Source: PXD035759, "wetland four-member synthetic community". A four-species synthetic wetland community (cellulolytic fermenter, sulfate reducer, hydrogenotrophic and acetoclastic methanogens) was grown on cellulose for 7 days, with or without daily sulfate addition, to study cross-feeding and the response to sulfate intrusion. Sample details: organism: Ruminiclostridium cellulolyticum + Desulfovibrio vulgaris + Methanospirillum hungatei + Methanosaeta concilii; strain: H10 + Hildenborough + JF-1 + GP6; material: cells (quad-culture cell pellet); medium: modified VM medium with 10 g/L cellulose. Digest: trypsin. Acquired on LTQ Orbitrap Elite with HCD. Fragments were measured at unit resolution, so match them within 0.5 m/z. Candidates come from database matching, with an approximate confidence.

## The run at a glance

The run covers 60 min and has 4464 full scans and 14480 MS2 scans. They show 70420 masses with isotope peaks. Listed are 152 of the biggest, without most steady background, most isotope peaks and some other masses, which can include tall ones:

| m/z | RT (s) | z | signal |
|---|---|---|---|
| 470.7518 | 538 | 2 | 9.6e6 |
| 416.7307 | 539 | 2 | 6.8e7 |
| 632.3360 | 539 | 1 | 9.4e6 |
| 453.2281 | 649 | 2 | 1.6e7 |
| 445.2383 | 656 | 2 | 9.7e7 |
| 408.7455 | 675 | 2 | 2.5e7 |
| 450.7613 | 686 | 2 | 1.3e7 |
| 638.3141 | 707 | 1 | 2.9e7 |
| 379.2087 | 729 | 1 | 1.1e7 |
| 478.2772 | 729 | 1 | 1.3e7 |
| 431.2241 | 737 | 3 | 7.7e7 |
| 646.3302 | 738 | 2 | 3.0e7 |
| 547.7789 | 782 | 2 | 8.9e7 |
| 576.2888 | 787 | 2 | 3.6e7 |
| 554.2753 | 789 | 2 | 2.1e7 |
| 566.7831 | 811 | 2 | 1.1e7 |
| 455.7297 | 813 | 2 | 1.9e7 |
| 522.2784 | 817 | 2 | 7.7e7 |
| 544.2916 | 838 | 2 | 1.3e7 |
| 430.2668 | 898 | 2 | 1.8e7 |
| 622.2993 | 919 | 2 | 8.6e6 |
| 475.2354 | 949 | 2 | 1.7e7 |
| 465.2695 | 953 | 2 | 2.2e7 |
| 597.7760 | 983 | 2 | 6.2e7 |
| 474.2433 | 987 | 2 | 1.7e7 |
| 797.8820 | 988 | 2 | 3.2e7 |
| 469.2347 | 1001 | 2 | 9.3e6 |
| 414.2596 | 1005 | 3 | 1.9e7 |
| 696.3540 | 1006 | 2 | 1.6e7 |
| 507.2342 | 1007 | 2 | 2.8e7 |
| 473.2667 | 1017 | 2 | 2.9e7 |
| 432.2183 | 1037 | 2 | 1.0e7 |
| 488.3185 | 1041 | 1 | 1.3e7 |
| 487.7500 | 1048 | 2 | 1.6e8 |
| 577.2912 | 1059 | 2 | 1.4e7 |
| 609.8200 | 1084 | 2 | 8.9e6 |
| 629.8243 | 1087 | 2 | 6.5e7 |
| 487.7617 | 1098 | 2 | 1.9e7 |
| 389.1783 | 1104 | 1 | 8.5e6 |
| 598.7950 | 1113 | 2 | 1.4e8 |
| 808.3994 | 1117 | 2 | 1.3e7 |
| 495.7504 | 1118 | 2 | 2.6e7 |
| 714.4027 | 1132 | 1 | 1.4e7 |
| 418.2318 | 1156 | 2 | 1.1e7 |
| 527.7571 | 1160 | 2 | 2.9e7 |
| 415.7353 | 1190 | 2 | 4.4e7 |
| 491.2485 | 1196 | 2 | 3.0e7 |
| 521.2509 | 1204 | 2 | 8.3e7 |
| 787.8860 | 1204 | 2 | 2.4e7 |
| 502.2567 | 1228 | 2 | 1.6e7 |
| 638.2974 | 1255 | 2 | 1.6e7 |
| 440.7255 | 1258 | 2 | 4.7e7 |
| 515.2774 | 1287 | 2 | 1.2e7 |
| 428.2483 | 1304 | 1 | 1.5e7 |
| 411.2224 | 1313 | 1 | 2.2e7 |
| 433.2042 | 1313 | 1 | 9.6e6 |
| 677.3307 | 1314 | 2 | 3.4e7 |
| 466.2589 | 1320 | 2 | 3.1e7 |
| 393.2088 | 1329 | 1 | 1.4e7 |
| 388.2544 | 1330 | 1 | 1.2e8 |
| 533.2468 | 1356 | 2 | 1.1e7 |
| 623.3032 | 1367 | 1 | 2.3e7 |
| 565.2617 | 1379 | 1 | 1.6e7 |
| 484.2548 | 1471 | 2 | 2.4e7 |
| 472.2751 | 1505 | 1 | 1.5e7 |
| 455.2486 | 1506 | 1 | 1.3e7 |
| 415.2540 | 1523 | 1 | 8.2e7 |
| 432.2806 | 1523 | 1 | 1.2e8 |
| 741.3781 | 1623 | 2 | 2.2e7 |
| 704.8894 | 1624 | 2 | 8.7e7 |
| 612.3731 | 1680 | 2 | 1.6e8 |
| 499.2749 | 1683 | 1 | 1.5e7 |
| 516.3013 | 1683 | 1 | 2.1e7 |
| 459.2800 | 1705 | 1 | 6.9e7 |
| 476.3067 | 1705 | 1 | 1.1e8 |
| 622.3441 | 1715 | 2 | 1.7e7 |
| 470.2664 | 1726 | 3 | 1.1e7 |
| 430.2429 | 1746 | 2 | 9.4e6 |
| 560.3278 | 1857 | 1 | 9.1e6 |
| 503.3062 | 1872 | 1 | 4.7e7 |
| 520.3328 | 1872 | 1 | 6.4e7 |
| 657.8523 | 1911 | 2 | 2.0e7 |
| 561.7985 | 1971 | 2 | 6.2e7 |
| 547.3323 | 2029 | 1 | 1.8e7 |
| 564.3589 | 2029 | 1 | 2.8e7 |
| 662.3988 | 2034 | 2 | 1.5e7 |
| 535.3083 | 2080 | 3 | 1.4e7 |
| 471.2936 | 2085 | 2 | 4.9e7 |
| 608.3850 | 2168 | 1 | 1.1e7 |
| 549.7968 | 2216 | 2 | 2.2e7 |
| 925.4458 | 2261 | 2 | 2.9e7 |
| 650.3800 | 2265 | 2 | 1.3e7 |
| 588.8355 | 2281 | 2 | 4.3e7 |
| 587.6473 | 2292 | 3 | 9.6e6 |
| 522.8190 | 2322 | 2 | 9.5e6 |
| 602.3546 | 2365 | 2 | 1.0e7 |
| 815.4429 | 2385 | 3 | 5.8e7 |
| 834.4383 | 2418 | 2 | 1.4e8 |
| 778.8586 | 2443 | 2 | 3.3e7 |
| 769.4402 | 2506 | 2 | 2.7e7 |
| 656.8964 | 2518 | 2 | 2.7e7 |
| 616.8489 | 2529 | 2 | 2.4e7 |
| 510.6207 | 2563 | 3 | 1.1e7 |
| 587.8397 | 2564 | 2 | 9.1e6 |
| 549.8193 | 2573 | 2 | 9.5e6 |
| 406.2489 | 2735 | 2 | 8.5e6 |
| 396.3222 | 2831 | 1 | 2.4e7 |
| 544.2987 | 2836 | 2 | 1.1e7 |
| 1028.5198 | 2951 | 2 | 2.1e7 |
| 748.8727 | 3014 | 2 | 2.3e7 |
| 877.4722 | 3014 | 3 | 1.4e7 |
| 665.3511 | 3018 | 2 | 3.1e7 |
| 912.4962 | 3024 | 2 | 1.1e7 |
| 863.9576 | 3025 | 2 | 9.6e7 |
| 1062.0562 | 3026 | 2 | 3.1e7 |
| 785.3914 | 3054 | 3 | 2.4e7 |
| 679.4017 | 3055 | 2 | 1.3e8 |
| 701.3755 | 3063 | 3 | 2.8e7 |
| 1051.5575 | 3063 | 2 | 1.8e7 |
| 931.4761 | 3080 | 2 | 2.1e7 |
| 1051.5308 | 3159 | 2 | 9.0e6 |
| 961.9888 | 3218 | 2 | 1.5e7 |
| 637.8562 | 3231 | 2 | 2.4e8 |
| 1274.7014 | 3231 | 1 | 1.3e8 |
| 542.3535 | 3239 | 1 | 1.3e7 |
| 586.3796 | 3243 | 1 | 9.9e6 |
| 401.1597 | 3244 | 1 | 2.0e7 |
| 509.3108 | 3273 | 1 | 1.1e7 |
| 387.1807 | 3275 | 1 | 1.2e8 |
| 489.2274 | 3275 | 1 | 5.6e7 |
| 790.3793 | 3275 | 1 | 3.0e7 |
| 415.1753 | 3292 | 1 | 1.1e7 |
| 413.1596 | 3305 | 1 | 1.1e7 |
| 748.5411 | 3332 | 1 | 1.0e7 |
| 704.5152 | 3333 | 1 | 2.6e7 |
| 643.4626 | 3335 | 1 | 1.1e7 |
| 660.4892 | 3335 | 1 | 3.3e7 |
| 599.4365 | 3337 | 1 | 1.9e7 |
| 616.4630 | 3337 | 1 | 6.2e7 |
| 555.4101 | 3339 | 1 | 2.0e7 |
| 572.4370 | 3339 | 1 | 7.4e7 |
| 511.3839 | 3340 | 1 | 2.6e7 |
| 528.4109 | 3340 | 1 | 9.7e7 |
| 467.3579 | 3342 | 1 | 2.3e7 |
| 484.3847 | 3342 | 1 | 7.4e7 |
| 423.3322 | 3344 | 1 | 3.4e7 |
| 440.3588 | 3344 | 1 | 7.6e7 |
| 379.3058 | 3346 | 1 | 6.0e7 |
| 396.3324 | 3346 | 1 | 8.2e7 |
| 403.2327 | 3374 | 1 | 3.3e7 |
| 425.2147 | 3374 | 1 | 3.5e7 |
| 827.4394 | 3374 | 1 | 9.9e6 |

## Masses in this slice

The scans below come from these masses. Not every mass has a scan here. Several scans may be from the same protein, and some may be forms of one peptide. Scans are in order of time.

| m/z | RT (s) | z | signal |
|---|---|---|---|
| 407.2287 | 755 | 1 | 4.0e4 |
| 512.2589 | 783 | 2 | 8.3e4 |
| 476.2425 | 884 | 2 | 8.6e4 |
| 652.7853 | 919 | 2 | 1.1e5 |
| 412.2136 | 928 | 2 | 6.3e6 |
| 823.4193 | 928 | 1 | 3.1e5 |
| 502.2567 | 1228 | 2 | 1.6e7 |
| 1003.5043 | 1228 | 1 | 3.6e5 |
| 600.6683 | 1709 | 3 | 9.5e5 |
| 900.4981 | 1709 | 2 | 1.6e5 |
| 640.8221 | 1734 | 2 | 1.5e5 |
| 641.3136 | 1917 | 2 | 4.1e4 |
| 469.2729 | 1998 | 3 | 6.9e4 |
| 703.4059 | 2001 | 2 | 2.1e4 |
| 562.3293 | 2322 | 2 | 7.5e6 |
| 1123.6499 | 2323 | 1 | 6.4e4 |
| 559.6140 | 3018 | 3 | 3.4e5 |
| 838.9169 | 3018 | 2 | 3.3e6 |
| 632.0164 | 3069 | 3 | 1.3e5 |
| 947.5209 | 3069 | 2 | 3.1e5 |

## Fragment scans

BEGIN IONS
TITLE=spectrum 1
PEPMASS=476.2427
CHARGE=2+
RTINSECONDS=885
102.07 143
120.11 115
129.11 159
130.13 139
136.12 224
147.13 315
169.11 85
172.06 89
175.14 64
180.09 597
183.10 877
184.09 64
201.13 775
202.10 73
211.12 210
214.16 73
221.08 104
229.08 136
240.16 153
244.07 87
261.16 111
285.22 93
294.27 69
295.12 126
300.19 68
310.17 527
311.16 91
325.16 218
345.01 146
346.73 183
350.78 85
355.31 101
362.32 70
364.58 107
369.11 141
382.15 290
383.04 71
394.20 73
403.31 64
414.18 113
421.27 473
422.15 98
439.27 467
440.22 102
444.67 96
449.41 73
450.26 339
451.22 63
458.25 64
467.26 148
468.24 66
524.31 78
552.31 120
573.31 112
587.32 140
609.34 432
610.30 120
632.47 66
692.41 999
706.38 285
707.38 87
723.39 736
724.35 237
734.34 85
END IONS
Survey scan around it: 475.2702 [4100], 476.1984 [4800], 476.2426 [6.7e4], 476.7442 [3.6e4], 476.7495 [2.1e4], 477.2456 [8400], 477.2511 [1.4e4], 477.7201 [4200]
Fragment annotation: 147.13: y1 +K | 310.17: y2 +Y | 439.27: y3 +E | 552.31: y4 +I | 609.34: y5 +G | 723.39: y6 +N | 362.32: y6++ | 229.08: b2 +EV | 129.11: y1-H2O | 421.27: y3-H2O | 706.38: y6-NH3 | 211.12: b2-H2O | 325.16: b3-H2O | 382.15: b4-H2O | 102.07: a1 | 201.13: a2 | 467.26: precursor-H2O++ | 136.12: imm Y | 383.04: b4-H2O M+1 | 422.15: y3-H2O M+1 | 440.22: y3 M+1 | 610.30: y5 M+1 | 707.38: y6-NH3 M+1 | 724.35: y6 M+1
Top candidate: EVNGIEYK (very strong, 99%)

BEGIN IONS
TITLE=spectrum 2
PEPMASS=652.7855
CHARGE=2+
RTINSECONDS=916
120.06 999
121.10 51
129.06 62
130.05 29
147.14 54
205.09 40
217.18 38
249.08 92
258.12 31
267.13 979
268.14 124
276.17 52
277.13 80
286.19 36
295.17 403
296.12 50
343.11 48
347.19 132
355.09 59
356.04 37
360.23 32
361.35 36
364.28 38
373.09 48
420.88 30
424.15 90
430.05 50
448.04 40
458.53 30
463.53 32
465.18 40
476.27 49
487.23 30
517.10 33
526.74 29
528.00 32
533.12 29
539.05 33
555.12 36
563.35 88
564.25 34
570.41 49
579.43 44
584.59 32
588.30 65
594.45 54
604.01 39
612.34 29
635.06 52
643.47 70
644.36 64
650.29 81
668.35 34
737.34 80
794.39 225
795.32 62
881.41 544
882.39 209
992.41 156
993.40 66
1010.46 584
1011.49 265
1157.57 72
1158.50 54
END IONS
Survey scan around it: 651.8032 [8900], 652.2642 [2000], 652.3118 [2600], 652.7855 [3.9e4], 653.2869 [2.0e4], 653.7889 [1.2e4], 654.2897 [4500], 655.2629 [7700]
Fragment annotation: 147.14: y1 +K | 276.17: y2 +Q[Deamidated] | 347.19: y3 +A | 476.27: y4 +E | 563.35: y5 +S | 650.29: y6 +S | 737.34: y7 +S | 794.39: y8 +G | 881.41: y9 +S | 1010.46: y10 +E | 1157.57: y11 +F | 295.17: b2 +FF | 424.15: b3 +E | 1158.50: b11 | 129.06: y1-H2O | 258.12: y2-H2O | 992.41: y10-H2O | 277.13: b2-H2O | 267.13: a2 | 564.25: y5 M+1 | 795.32: y8 M+1 | 882.39: y9 M+1 | 1011.49: y10 M+1
Top candidate: FFESGSSSEAQ[Deamidated]K (very strong, 99%)

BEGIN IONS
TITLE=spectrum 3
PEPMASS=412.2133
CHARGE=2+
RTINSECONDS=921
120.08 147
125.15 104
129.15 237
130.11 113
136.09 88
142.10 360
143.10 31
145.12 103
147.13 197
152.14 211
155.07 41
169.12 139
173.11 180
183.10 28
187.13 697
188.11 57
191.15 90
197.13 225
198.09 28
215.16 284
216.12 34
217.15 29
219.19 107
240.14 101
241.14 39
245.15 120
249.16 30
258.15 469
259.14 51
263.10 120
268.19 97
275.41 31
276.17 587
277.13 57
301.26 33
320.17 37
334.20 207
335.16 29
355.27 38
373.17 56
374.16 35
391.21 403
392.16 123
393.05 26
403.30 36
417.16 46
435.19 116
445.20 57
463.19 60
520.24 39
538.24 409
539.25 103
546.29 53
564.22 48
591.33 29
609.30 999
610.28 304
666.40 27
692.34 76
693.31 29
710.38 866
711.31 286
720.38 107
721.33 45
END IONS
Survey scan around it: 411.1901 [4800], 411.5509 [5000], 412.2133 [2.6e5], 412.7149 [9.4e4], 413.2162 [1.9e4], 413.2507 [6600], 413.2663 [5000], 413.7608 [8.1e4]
Fragment annotation: 147.13: y1 +K | 276.17: y2 +E | 391.21: y3 +D | 538.24: y4 +F | 609.30: y5 +A | 710.38: y6 +T | 215.16: b2 +LT | 129.15: y1-H2O | 373.17: y3-H2O | 591.33: y5-H2O | 692.34: y6-H2O | 197.13: b2-H2O | 268.19: b3-H2O | 187.13: a2 | 258.15: a3 | 403.30: precursor-H2O++ | 120.08: imm F | 392.16: y3 M+1 | 539.25: y4 M+1 | 610.28: y5 M+1 | 711.31: y6 M+1
Top candidate: LTAFDEK (very strong, 99%)

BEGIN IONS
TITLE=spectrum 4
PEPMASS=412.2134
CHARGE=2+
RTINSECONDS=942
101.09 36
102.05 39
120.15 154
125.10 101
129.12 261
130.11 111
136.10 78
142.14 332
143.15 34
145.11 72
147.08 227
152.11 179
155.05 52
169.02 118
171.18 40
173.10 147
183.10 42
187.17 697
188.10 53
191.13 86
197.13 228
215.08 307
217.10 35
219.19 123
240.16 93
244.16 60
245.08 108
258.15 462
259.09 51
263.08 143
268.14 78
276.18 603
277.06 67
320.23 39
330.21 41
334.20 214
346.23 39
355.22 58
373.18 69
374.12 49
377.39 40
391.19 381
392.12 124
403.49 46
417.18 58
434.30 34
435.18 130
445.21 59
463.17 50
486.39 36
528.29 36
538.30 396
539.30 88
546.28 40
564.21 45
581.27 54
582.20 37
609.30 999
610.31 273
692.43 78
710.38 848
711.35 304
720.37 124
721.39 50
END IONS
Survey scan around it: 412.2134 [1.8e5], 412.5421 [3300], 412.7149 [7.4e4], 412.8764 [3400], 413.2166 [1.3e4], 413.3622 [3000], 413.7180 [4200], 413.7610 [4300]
The same precursor as scan 3 and at about the same time. Recurring here: that scan's b2, y1, y2, y3, y4, y5 and y6.
Fragment annotation: 147.08: y1 +K | 276.18: y2 +E | 391.19: y3 +D | 538.30: y4 +F | 609.30: y5 +A | 710.38: y6 +T | 215.08: b2 +LT | 129.12: y1-H2O | 373.18: y3-H2O | 692.43: y6-H2O | 197.13: b2-H2O | 268.14: b3-H2O | 187.17: a2 | 258.15: a3 | 120.15: imm F | 392.12: y3 M+1 | 539.30: y4 M+1 | 610.31: y5 M+1 | 711.35: y6 M+1
Top candidate: LTAFDEK (very strong, 99%)

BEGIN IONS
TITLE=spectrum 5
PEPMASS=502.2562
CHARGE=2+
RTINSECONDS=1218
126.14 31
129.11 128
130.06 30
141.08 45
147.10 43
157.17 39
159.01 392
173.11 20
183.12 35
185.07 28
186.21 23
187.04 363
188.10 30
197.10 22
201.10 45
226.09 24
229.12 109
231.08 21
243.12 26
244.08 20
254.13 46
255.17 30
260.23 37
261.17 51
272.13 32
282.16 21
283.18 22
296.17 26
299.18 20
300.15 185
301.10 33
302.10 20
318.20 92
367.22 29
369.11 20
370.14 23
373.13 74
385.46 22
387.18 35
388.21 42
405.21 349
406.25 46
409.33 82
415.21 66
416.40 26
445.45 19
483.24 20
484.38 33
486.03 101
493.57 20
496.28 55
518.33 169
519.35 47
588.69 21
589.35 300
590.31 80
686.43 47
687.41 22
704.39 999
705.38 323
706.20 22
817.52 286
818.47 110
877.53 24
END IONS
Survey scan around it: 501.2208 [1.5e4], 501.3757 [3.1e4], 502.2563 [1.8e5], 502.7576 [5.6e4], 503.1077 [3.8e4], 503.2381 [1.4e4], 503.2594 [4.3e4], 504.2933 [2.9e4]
Fragment annotation: 147.10: y1 +K | 261.17: y2 +N | 318.20: y3 +G | 405.21: y4 +S | 518.33: y5 +I | 589.35: y6 +A | 704.39: y7 +D | 817.52: y8 +I | 409.33: y8++ | 187.04: b2 +DA | 300.15: b3 +I | 415.21: b4 +D | 129.11: y1-H2O | 243.12: y2-H2O | 388.21: y4-NH3 | 282.16: b3-H2O | 159.01: a2 | 272.13: a3 | 406.25: y4 M+1 | 519.35: y5 M+1 | 590.31: y6 M+1 | 705.38: y7 M+1 | 818.47: y8 M+1
Top candidate: DAIDAISGNK (very strong, 99%)

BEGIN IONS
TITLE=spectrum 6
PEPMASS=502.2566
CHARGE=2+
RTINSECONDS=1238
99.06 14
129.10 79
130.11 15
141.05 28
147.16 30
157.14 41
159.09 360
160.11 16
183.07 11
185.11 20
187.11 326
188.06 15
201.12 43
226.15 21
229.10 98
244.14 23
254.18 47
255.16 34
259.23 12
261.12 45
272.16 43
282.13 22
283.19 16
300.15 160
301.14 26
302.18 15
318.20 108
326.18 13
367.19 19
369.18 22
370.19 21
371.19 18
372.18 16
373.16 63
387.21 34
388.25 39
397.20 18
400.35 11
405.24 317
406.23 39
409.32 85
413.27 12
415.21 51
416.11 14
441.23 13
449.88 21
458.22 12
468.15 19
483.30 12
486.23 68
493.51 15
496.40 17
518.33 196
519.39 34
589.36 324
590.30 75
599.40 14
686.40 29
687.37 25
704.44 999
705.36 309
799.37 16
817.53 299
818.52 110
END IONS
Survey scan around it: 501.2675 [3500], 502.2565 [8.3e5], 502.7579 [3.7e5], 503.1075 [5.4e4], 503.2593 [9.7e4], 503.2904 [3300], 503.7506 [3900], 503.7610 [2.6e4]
The same precursor as scan 5 and at about the same time. Shared peaks include that scan's y2, y3, y4, y5, y6, y7, y8 and y8++.
Fragment annotation: 147.16: y1 +K | 261.12: y2 +N | 318.20: y3 +G | 405.24: y4 +S | 518.33: y5 +I | 589.36: y6 +A | 704.44: y7 +D | 817.53: y8 +I | 409.32: y8++ | 187.11: b2 +DA | 300.15: b3 +I | 415.21: b4 +D | 486.23: b5 +A | 129.10: y1-H2O | 244.14: y2-NH3 | 388.25: y4-NH3 | 282.13: b3-H2O | 159.09: a2 | 272.16: a3 | 406.23: y4 M+1 | 416.11: b4 M+1 | 519.39: y5 M+1 | 590.30: y6 M+1 | 705.36: y7 M+1 | 818.52: y8 M+1
Top candidate: DAIDAISGNK (very strong, 99%)

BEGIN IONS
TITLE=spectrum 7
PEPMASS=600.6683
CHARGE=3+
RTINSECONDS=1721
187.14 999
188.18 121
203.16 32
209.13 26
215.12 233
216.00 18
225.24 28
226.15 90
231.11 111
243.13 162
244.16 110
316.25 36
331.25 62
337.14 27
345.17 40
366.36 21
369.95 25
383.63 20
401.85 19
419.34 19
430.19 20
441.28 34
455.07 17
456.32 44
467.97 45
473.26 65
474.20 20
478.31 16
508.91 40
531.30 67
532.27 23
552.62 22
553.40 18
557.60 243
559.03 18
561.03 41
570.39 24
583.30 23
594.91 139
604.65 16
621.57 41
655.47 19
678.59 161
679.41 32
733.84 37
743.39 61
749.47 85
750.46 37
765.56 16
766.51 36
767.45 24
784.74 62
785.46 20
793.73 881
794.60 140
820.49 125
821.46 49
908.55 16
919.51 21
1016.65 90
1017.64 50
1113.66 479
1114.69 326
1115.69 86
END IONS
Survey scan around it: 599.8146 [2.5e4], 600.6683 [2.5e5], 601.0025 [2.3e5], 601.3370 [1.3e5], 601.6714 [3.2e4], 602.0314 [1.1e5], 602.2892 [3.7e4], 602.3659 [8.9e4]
Fragment annotation: 244.16: y2 +PK | 331.25: y3 +S | 430.19: y4 +V | 749.47: y7 +AFT | 820.49: y8 +A | 919.51: y9 +V | 1016.65: y10 +P | 508.91: y10++ | 1113.66: y11 +P | 557.60: y11++ | 621.57: y12++ +K | 678.59: y13++ +N | 793.73: y15++ +TE | 215.12: b2 +TI | 316.25: b3 +T | 441.28: b8++ | 226.15: y2-H2O | 766.51: b7-H2O | 187.14: a2 | 594.91: precursor-H2O+++ | 750.46: y7 M+1 | 821.46: y8 M+1 | 1017.64: y10 M+1 | 1114.69: y11 M+1
Top candidate: TITENKPPVAAFTVSPK (very strong, 99%)

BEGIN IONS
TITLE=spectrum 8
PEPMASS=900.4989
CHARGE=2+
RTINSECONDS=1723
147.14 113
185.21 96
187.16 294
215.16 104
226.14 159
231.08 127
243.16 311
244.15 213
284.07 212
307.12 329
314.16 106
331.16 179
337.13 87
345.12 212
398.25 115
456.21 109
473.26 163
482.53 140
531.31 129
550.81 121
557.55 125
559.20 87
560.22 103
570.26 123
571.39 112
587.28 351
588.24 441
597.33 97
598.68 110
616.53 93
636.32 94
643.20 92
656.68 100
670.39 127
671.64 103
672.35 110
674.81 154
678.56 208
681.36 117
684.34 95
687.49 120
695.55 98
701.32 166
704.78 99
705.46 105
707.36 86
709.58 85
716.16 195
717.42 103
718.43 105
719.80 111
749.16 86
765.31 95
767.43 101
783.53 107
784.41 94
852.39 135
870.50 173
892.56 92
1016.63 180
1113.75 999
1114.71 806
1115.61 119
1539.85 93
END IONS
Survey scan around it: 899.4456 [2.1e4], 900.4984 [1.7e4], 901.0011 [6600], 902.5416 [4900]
Same neutral mass as scan 7, at another charge and at about the same time. Recurring here: that scan's b2, y2, y3, y10, y11 and y11++.
Fragment annotation: 147.14: y1 +K | 244.15: y2 +P | 331.16: y3 +S | 531.31: y5 +TV | 1016.63: y10 | 1113.75: y11 +P | 557.55: y11++ | 215.16: b2 +TI | 559.20: b5 +TEN | 687.49: b6 +K | 784.41: b7 +P | 226.14: y2-H2O | 314.16: y3-NH3 | 670.39: b6-NH3 | 767.43: b7-NH3 | 1539.85: b15-NH3 | 187.16: a2 | 678.56: y13++ or y6 | 1114.71: y11 M+1
Top candidate: TITENKPPVAAFTVSPK (very strong, 99%)

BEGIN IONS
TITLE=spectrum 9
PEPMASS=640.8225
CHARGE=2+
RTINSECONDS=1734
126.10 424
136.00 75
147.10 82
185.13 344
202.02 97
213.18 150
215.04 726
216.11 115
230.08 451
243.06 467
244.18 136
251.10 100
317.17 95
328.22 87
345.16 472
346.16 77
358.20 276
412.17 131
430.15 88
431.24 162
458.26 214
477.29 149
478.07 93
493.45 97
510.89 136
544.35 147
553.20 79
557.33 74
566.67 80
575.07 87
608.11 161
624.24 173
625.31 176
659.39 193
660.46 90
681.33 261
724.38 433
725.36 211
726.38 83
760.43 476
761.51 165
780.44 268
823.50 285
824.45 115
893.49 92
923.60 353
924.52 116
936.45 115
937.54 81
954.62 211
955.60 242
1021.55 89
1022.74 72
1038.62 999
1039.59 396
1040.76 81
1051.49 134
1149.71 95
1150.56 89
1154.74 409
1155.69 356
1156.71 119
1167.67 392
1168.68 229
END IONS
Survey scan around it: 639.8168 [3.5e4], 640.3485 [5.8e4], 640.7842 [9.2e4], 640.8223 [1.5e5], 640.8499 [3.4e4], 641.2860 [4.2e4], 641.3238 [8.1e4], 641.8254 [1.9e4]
Fragment annotation: 147.10: y1 +K | 317.17: y3 +GI | 431.24: y4 +N | 544.35: y5 +I | 659.39: y6 +D | 760.43: y7 +T | 923.60: y8 +Y | 1038.62: y9 +D | 1167.67: y10 +E | 243.06: b2 +IE | 358.20: b3 +D | 1021.55: b9 | 215.04: a2 | 136.00: imm Y | 660.46: y6 M+1 | 761.51: y7 M+1 | 924.52: y8 M+1 | 1022.74: b9 M+1 | 1039.59: y9 M+1 | 1168.68: y10 M+1
Top candidate: IEDYTDINGIK (very strong, 99%)

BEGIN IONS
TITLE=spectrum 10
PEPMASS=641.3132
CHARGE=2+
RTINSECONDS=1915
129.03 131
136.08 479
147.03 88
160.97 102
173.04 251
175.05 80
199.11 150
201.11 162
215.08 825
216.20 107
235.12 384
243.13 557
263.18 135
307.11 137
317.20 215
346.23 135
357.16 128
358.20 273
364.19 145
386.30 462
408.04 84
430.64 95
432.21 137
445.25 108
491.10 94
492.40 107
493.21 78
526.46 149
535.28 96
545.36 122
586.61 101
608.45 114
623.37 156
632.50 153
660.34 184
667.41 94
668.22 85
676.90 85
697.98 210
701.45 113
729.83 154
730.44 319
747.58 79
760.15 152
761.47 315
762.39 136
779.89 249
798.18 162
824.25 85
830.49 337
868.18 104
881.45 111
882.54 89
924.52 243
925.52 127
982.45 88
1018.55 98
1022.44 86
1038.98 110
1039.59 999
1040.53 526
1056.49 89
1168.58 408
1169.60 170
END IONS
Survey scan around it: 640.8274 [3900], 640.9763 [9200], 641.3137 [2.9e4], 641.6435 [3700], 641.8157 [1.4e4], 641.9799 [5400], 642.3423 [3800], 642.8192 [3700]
Against scan 9, the neutral mass is about 0.98 Da heavier. Recurring here: that scan's b2, b3, y1 and y3.
Fragment annotation: 147.03: y1 +K | 317.20: y3 +GI | 432.21: y4 +N[Deamidated] | 545.36: y5 +I | 660.34: y6 +D | 761.47: y7 +T | 924.52: y8 +Y | 1039.59: y9 +D | 1168.58: y10 +E | 243.13: b2 +IE | 358.20: b3 +D | 1022.44: b9 | 215.08: a2 | 632.50: precursor-H2O++ | 136.08: imm Y | 762.39: y7 M+1 | 925.52: y8 M+1 | 1040.53: y9 M+1 | 1169.60: y10 M+1
Top candidate: IEDYTDIN[Deamidated]GIK (very strong, 98%)

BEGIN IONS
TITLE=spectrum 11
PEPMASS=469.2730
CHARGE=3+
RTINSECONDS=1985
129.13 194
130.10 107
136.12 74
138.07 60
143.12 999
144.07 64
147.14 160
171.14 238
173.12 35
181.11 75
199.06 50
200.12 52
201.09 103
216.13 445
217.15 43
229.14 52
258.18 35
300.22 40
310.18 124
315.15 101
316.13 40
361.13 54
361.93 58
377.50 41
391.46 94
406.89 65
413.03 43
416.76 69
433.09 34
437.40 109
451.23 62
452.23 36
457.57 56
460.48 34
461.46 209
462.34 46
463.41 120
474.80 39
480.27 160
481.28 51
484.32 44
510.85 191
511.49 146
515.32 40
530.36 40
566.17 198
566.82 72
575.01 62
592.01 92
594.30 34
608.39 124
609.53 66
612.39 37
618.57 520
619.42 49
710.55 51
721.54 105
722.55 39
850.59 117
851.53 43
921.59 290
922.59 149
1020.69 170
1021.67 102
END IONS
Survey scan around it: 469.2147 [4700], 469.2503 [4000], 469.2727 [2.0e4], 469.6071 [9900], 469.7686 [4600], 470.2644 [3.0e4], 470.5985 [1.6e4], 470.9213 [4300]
Fragment annotation: 147.14: y1 +K | 310.18: y2 +Y | 480.27: y4 +GI | 608.39: y5 +K | 721.54: y6 +I | 850.59: y7 +E | 921.59: y8 +A | 461.46: y8++ | 1020.69: y9 +V | 510.85: y9++ | 575.01: y10++ +Q | 618.57: y11++ +S | 171.14: b2 +GL | 258.18: b3 +S | 129.13: y1-H2O | 143.12: a2 | 136.12: imm Y | 481.28: y4 M+1 | 609.53: y5 M+1 | 722.55: y6 M+1 | 851.53: y7 M+1 | 922.59: y8 M+1 | 1021.67: y9 M+1
Top candidate: GLSQVAEIKGIYK (very strong, 99%)

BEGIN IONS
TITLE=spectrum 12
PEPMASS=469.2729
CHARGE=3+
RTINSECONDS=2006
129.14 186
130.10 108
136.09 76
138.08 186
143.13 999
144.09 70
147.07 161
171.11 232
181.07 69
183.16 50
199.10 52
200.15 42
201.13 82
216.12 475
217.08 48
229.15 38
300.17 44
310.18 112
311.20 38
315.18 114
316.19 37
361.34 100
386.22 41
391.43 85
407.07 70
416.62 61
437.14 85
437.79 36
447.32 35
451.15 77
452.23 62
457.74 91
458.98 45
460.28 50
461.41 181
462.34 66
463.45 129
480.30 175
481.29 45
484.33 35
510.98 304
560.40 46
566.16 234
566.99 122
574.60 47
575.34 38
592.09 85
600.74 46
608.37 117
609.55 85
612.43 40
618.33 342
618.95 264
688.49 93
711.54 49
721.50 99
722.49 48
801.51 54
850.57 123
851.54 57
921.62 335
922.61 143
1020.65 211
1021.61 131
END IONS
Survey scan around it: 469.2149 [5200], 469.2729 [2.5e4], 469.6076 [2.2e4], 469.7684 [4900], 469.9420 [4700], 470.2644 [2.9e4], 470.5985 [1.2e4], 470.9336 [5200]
The same precursor as scan 11 and at about the same time. Recurring here: that scan's y5, y6, y7, y8, y8++, y9, y9++ and y11++.
Fragment annotation: 147.07: y1 +K | 310.18: y2 +Y | 480.30: y4 +GI | 608.37: y5 +K | 721.50: y6 +I | 361.34: y6++ | 850.57: y7 +E | 921.62: y8 +A | 461.41: y8++ | 1020.65: y9 +V | 510.98: y9++ | 618.33: y11++ +SQ | 171.11: b2 +GL | 386.22: b4 +SQ | 129.14: y1-H2O | 143.13: a2 | 463.45: precursor-H2O+++ | 136.09: imm Y | 481.29: y4 M+1 | 722.49: y6 M+1 | 851.54: y7 M+1 | 922.61: y8 M+1 | 1021.61: y9 M+1
Top candidate: GLSQVAEIKGIYK (very strong, 99%)

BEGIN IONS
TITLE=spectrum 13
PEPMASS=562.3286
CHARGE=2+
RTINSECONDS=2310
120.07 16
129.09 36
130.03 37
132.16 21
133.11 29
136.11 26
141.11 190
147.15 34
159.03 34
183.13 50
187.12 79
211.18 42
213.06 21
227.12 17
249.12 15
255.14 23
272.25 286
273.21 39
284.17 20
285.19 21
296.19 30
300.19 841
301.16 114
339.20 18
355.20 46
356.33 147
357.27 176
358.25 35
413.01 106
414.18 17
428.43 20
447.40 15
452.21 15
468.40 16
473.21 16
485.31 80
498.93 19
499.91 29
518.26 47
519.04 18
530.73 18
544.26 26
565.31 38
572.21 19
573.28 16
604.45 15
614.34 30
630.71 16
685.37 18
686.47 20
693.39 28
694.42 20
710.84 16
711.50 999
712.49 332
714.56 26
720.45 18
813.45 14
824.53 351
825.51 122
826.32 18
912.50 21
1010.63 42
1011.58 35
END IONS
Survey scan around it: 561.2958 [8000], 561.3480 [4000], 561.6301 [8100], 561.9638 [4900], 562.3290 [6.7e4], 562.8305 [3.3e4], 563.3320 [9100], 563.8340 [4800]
Fragment annotation: 147.15: y1 +K | 357.27: y3 +PI | 485.31: y5 +GA | 614.34: y6 +E | 711.50: y7 +P | 356.33: y7++ | 824.53: y8 +I | 413.01: y8++ | 1010.63: y9 +W | 300.19: b2 +IW | 129.09: y1-H2O | 130.03: y1-NH3 | 693.39: y7-H2O | 272.25: a2 | 159.03: imm W | 358.25: y3 M+1 | 712.49: y7 M+1 | 825.51: y8 M+1
Top candidate: IWIPEGAPIK (very strong, 99%)

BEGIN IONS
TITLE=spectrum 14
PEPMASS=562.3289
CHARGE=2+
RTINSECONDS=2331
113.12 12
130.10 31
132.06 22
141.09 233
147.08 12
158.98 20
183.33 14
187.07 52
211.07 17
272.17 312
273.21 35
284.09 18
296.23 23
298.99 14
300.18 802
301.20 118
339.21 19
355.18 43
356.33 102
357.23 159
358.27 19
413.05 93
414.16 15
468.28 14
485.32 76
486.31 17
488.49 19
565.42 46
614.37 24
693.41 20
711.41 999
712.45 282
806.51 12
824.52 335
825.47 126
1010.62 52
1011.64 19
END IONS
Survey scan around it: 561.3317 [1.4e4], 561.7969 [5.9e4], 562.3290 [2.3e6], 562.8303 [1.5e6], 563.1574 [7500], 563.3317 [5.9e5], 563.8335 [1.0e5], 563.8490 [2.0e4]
The same precursor as scan 13 and at about the same time. The peaks in common include that scan's y3, y5, y6, y7, y7++, y8, y8++ and y9.
Fragment annotation: 147.08: y1 +K | 357.23: y3 +PI | 485.32: y5 +GA | 614.37: y6 +E | 711.41: y7 +P | 356.33: y7++ | 824.52: y8 +I | 413.05: y8++ | 1010.62: y9 +W | 300.18: b2 +IW | 130.10: y1-NH3 | 339.21: y3-H2O | 693.41: y7-H2O | 806.51: y8-H2O | 272.17: a2 | 358.27: y3 M+1 | 486.31: y5 M+1 | 712.45: y7 M+1 | 825.47: y8 M+1 | 1011.64: y9 M+1
Top candidate: IWIPEGAPIK (very strong, 99%)

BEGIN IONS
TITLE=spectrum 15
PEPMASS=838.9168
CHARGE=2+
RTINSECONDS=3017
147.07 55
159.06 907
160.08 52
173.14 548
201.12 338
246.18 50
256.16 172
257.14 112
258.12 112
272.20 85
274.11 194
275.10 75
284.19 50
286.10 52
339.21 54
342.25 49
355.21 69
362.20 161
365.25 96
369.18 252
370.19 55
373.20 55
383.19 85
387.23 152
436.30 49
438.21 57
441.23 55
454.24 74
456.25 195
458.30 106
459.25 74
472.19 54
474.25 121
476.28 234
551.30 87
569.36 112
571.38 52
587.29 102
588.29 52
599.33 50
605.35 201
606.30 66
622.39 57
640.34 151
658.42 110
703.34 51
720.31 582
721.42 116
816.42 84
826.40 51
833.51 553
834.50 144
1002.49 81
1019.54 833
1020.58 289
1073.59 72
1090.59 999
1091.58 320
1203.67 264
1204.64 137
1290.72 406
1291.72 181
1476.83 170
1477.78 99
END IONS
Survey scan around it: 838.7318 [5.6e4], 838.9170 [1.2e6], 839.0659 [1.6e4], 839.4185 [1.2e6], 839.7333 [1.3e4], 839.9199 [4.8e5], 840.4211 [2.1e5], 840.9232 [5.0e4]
Fragment annotation: 147.07: y1 +K | 362.20: y3 +SQ | 476.28: y4 +N | 605.35: y5 +E | 720.31: y6 +D | 833.51: y7 +I | 1019.54: y8 +W | 1090.59: y9 +A | 1203.67: y10 +L | 1290.72: y11 +S | 1476.83: y12 +W | 201.12: b2 +TV | 387.23: b3 +W | 474.25: b4 +S | 658.42: b6 +LA | 258.12: y2-NH3 | 458.30: y4-H2O | 703.34: y6-NH3 | 816.42: y7-NH3 | 1002.49: y8-NH3 | 1073.59: y9-NH3 | 369.18: b3-H2O | 456.25: b4-H2O | 569.36: b5-H2O | 640.34: b6-H2O | 826.40: b7-H2O | 173.14: a2 | 587.29: b5 or y5-H2O | 159.06: imm W | 606.30: y5 M+1 | 721.42: y6 M+1 | 834.50: y7 M+1 | 1020.58: y8 M+1 | 1091.58: y9 M+1 | 1204.64: y10 M+1 | 1291.72: y11 M+1 | 1477.78: y12 M+1
Top candidate: TVWSLAWIDENSQK (very strong, 99%)

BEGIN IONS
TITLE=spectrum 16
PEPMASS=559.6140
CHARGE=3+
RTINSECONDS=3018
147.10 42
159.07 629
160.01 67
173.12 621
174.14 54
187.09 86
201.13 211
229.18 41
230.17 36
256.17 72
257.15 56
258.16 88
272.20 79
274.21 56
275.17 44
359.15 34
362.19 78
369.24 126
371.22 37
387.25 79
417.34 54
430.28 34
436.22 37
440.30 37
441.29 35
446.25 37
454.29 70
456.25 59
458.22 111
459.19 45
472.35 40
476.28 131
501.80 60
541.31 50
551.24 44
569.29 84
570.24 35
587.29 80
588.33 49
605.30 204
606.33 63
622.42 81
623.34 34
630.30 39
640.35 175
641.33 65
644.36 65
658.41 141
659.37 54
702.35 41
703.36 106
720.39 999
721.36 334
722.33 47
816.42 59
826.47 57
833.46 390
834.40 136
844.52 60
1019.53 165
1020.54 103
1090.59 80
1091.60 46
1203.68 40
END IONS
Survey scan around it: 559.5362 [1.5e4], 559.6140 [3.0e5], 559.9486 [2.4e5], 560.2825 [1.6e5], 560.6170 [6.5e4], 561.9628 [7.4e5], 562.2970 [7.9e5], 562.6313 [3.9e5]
The same neutral mass as scan 15, in a different charge state and at about the same time. The peaks in common include scan 15's y3, y4, y5, y6, y7, y8, y9 and y10.
Fragment annotation: 147.10: y1 +K | 362.19: y3 +SQ | 476.28: y4 +N | 605.30: y5 +E | 720.39: y6 +D | 833.46: y7 +I | 417.34: y7++ | 1019.53: y8 +W | 1090.59: y9 +A | 1203.68: y10 +L | 201.13: b2 +TV | 387.25: b3 +W | 658.41: b6 +SLA | 844.52: b7 +W | 258.16: y2-NH3 | 458.22: y4-H2O | 703.36: y6-NH3 | 369.24: b3-H2O | 456.25: b4-H2O | 569.29: b5-H2O | 640.35: b6-H2O | 826.47: b7-H2O | 173.12: a2 | 359.15: a3 | 446.25: a4 | 587.29: b5 or y5-H2O | 159.07: imm W | 459.19: y4-H2O M+1 | 570.24: b5-H2O M+1 | 606.33: y5 M+1 | 641.33: b6-H2O M+1 | 659.37: b6 M+1 | 721.36: y6 M+1 | 834.40: y7 M+1 | 1020.54: y8 M+1 | 1091.60: y9 M+1
Top candidate: TVWSLAWIDENSQK (very strong, 99%)

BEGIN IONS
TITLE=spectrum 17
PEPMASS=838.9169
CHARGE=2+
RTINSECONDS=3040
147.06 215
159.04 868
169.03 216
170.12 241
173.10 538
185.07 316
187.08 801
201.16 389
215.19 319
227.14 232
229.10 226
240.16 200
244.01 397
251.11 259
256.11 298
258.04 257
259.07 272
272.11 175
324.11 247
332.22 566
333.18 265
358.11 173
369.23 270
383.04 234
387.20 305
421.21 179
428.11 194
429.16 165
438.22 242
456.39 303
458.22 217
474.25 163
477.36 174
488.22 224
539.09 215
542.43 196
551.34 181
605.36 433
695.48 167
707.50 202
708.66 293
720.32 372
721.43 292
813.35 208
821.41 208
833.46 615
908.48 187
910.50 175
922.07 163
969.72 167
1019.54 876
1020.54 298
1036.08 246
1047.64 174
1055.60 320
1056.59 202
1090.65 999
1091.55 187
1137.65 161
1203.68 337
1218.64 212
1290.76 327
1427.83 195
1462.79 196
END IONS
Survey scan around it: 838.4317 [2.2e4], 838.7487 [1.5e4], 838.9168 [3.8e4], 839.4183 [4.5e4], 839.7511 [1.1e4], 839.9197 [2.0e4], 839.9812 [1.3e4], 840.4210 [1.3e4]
Same precursor as scan 15 and at about the same time. Shared peaks include scan 15's y1, y5, y6, y7, y8, y9, y10 and y11.
Fragment annotation: 147.06: y1 +K | 605.36: y5 | 720.32: y6 +D | 833.46: y7 +I | 1019.54: y8 +W | 1090.65: y9 +A | 1203.68: y10 +L | 1290.76: y11 +S | 201.16: b2 +TV | 387.20: b3 +W | 474.25: b4 +S | 458.22: y4-H2O | 369.23: b3-H2O | 173.10: a2 | 159.04: imm W | 1020.54: y8 M+1 | 1091.55: y9 M+1
Top candidate: TVWSLAWIDENSQK (very strong, 99%)

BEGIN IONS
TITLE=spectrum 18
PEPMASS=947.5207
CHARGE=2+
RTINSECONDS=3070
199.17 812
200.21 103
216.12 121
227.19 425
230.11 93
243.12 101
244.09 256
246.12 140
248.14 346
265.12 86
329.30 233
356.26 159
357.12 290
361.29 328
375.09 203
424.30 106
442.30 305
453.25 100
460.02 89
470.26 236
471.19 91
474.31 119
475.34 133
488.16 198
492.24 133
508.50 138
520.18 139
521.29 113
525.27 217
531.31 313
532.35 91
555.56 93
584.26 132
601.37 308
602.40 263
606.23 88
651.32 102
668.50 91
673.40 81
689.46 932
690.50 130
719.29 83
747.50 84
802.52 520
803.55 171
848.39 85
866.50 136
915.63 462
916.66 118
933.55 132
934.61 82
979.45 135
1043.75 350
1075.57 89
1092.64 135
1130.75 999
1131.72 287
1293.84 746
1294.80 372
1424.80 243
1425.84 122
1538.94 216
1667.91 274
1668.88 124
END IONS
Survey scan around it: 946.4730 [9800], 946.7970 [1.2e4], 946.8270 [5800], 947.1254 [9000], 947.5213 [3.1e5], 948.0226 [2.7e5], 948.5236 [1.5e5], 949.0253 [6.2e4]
Fragment annotation: 248.14: y2 +TK | 361.29: y3 +I | 474.31: y4 +I | 531.31: y5 +G | 602.40: y6 +A | 689.46: y7 +S | 802.52: y8 +I | 915.63: y9 +L | 1043.75: y10 +Q | 1130.75: y11 +S | 1293.84: y12 +Y | 1424.80: y13 +M | 1538.94: y14 +N | 1667.91: y15 +E | 227.19: b2 +II | 356.26: b3 +E | 470.26: b4 +N | 601.37: b5 +M | 979.45: b8 +YSQ | 1092.64: b9 +L | 230.11: y2-H2O | 453.25: b4-NH3 | 584.26: b5-NH3 | 747.50: b6-NH3 | 1075.57: b9-NH3 | 199.17: a2 | 442.30: a4 | 471.19: b4 M+1 | 532.35: y5 M+1 | 690.50: y7 M+1 | 803.55: y8 M+1 | 916.66: y9 M+1 | 1131.72: y11 M+1 | 1294.80: y12 M+1 | 1425.84: y13 M+1 | 1668.88: y15 M+1
Top candidate: IIENMYSQLISAGIITK (very strong, 99%)

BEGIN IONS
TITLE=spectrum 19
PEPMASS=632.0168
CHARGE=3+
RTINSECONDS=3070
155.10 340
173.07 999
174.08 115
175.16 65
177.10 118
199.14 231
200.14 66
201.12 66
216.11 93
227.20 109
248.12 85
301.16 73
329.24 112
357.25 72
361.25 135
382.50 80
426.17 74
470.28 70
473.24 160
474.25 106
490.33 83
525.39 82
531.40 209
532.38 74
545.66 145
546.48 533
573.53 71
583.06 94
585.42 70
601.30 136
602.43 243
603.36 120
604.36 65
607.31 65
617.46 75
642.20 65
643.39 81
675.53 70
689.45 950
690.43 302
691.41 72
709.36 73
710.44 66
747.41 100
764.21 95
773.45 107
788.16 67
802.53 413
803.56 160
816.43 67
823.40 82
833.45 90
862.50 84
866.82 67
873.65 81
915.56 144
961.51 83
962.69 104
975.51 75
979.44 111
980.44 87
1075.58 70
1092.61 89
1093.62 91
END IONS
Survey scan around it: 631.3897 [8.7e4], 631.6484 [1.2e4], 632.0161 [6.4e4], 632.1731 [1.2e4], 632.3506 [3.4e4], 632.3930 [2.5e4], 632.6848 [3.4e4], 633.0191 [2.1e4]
The same neutral mass as scan 18, at another charge and at about the same time. Shared peaks include scan 18's b9, y2, y3, y5, y6, y7, y8 and y9.
Fragment annotation: 248.12: y2 +TK | 361.25: y3 +I | 531.40: y5 +GI | 602.43: y6 +A | 689.45: y7 +S | 802.53: y8 +I | 915.56: y9 +L | 227.20: b2 +II | 470.28: b4 +EN | 601.30: b5 +M | 979.44: b8 +YSQ | 490.33: b8++ | 1092.61: b9 +L | 546.48: b9++ | 585.42: y6-NH3 | 747.41: b6-NH3 | 833.45: b7-H2O | 1075.58: b9-NH3 | 199.14: a2 | 823.40: a7 | 532.38: y5 M+1 | 690.43: y7 M+1 | 803.56: y8 M+1 | 980.44: b8 M+1
Top candidate: IIENMYSQLISAGIITK (very strong, 99%)

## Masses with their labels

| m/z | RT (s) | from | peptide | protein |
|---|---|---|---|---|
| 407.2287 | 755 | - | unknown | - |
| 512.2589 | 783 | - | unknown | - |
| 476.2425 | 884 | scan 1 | EVNGIEYK | Propeptide PepSY amd peptidase M4 (B8I195) |
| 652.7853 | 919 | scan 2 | FFESGSSSEAQ[Deamidated]K | Propeptide PepSY amd peptidase M4 (B8I195) |
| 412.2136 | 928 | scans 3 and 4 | LTAFDEK | cellulase (B8I5Z5) |
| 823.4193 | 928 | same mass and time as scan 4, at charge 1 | LTAFDEK | cellulase (B8I5Z5) |
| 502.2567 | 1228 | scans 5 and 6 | DAIDAISGNK | cellulase (B8I5Z5) |
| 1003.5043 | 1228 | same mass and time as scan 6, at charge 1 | DAIDAISGNK | cellulase (B8I5Z5) |
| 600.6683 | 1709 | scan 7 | TITENKPPVAAFTVSPK | cellulase (B8I5Z5) |
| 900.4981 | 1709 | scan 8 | TITENKPPVAAFTVSPK | cellulase (B8I5Z5) |
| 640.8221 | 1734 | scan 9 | IEDYTDINGIK | Propeptide PepSY amd peptidase M4 (B8I195) |
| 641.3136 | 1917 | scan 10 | IEDYTDIN[Deamidated]GIK | Propeptide PepSY amd peptidase M4 (B8I195) |
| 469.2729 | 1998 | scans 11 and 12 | GLSQVAEIKGIYK | Propeptide PepSY amd peptidase M4 (B8I195) |
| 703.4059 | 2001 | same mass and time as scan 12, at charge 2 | GLSQVAEIKGIYK | Propeptide PepSY amd peptidase M4 (B8I195) |
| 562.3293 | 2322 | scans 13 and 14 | IWIPEGAPIK | cellulase (B8I5Z5) |
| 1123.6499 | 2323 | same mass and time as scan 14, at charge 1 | IWIPEGAPIK | cellulase (B8I5Z5) |
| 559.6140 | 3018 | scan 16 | TVWSLAWIDENSQK | Propeptide PepSY amd peptidase M4 (B8I195) |
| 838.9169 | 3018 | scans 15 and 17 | TVWSLAWIDENSQK | Propeptide PepSY amd peptidase M4 (B8I195) |
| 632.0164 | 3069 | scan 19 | IIENMYSQLISAGIITK | Propeptide PepSY amd peptidase M4 (B8I195) |
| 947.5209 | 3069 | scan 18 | IIENMYSQLISAGIITK | Propeptide PepSY amd peptidase M4 (B8I195) |

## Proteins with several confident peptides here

- Scans 1, 2, 9, 10, 11, 12, 15, 16, 17, 18 and 19: 6 peptides of Propeptide PepSY amd peptidase M4 (Ccel_1339, B8I195). These scans cover residues 65-78, 154-161, 254-265, 549-559, 612-628 and 651-663 of its 718 residues.
- Scans 3, 4, 5, 6, 7, 8, 13 and 14: 4 peptides of cellulase (Ccel_0429, B8I5Z5). These scans cover residues 517-526, 613-629, 683-689 and 778-787 of its 861 residues.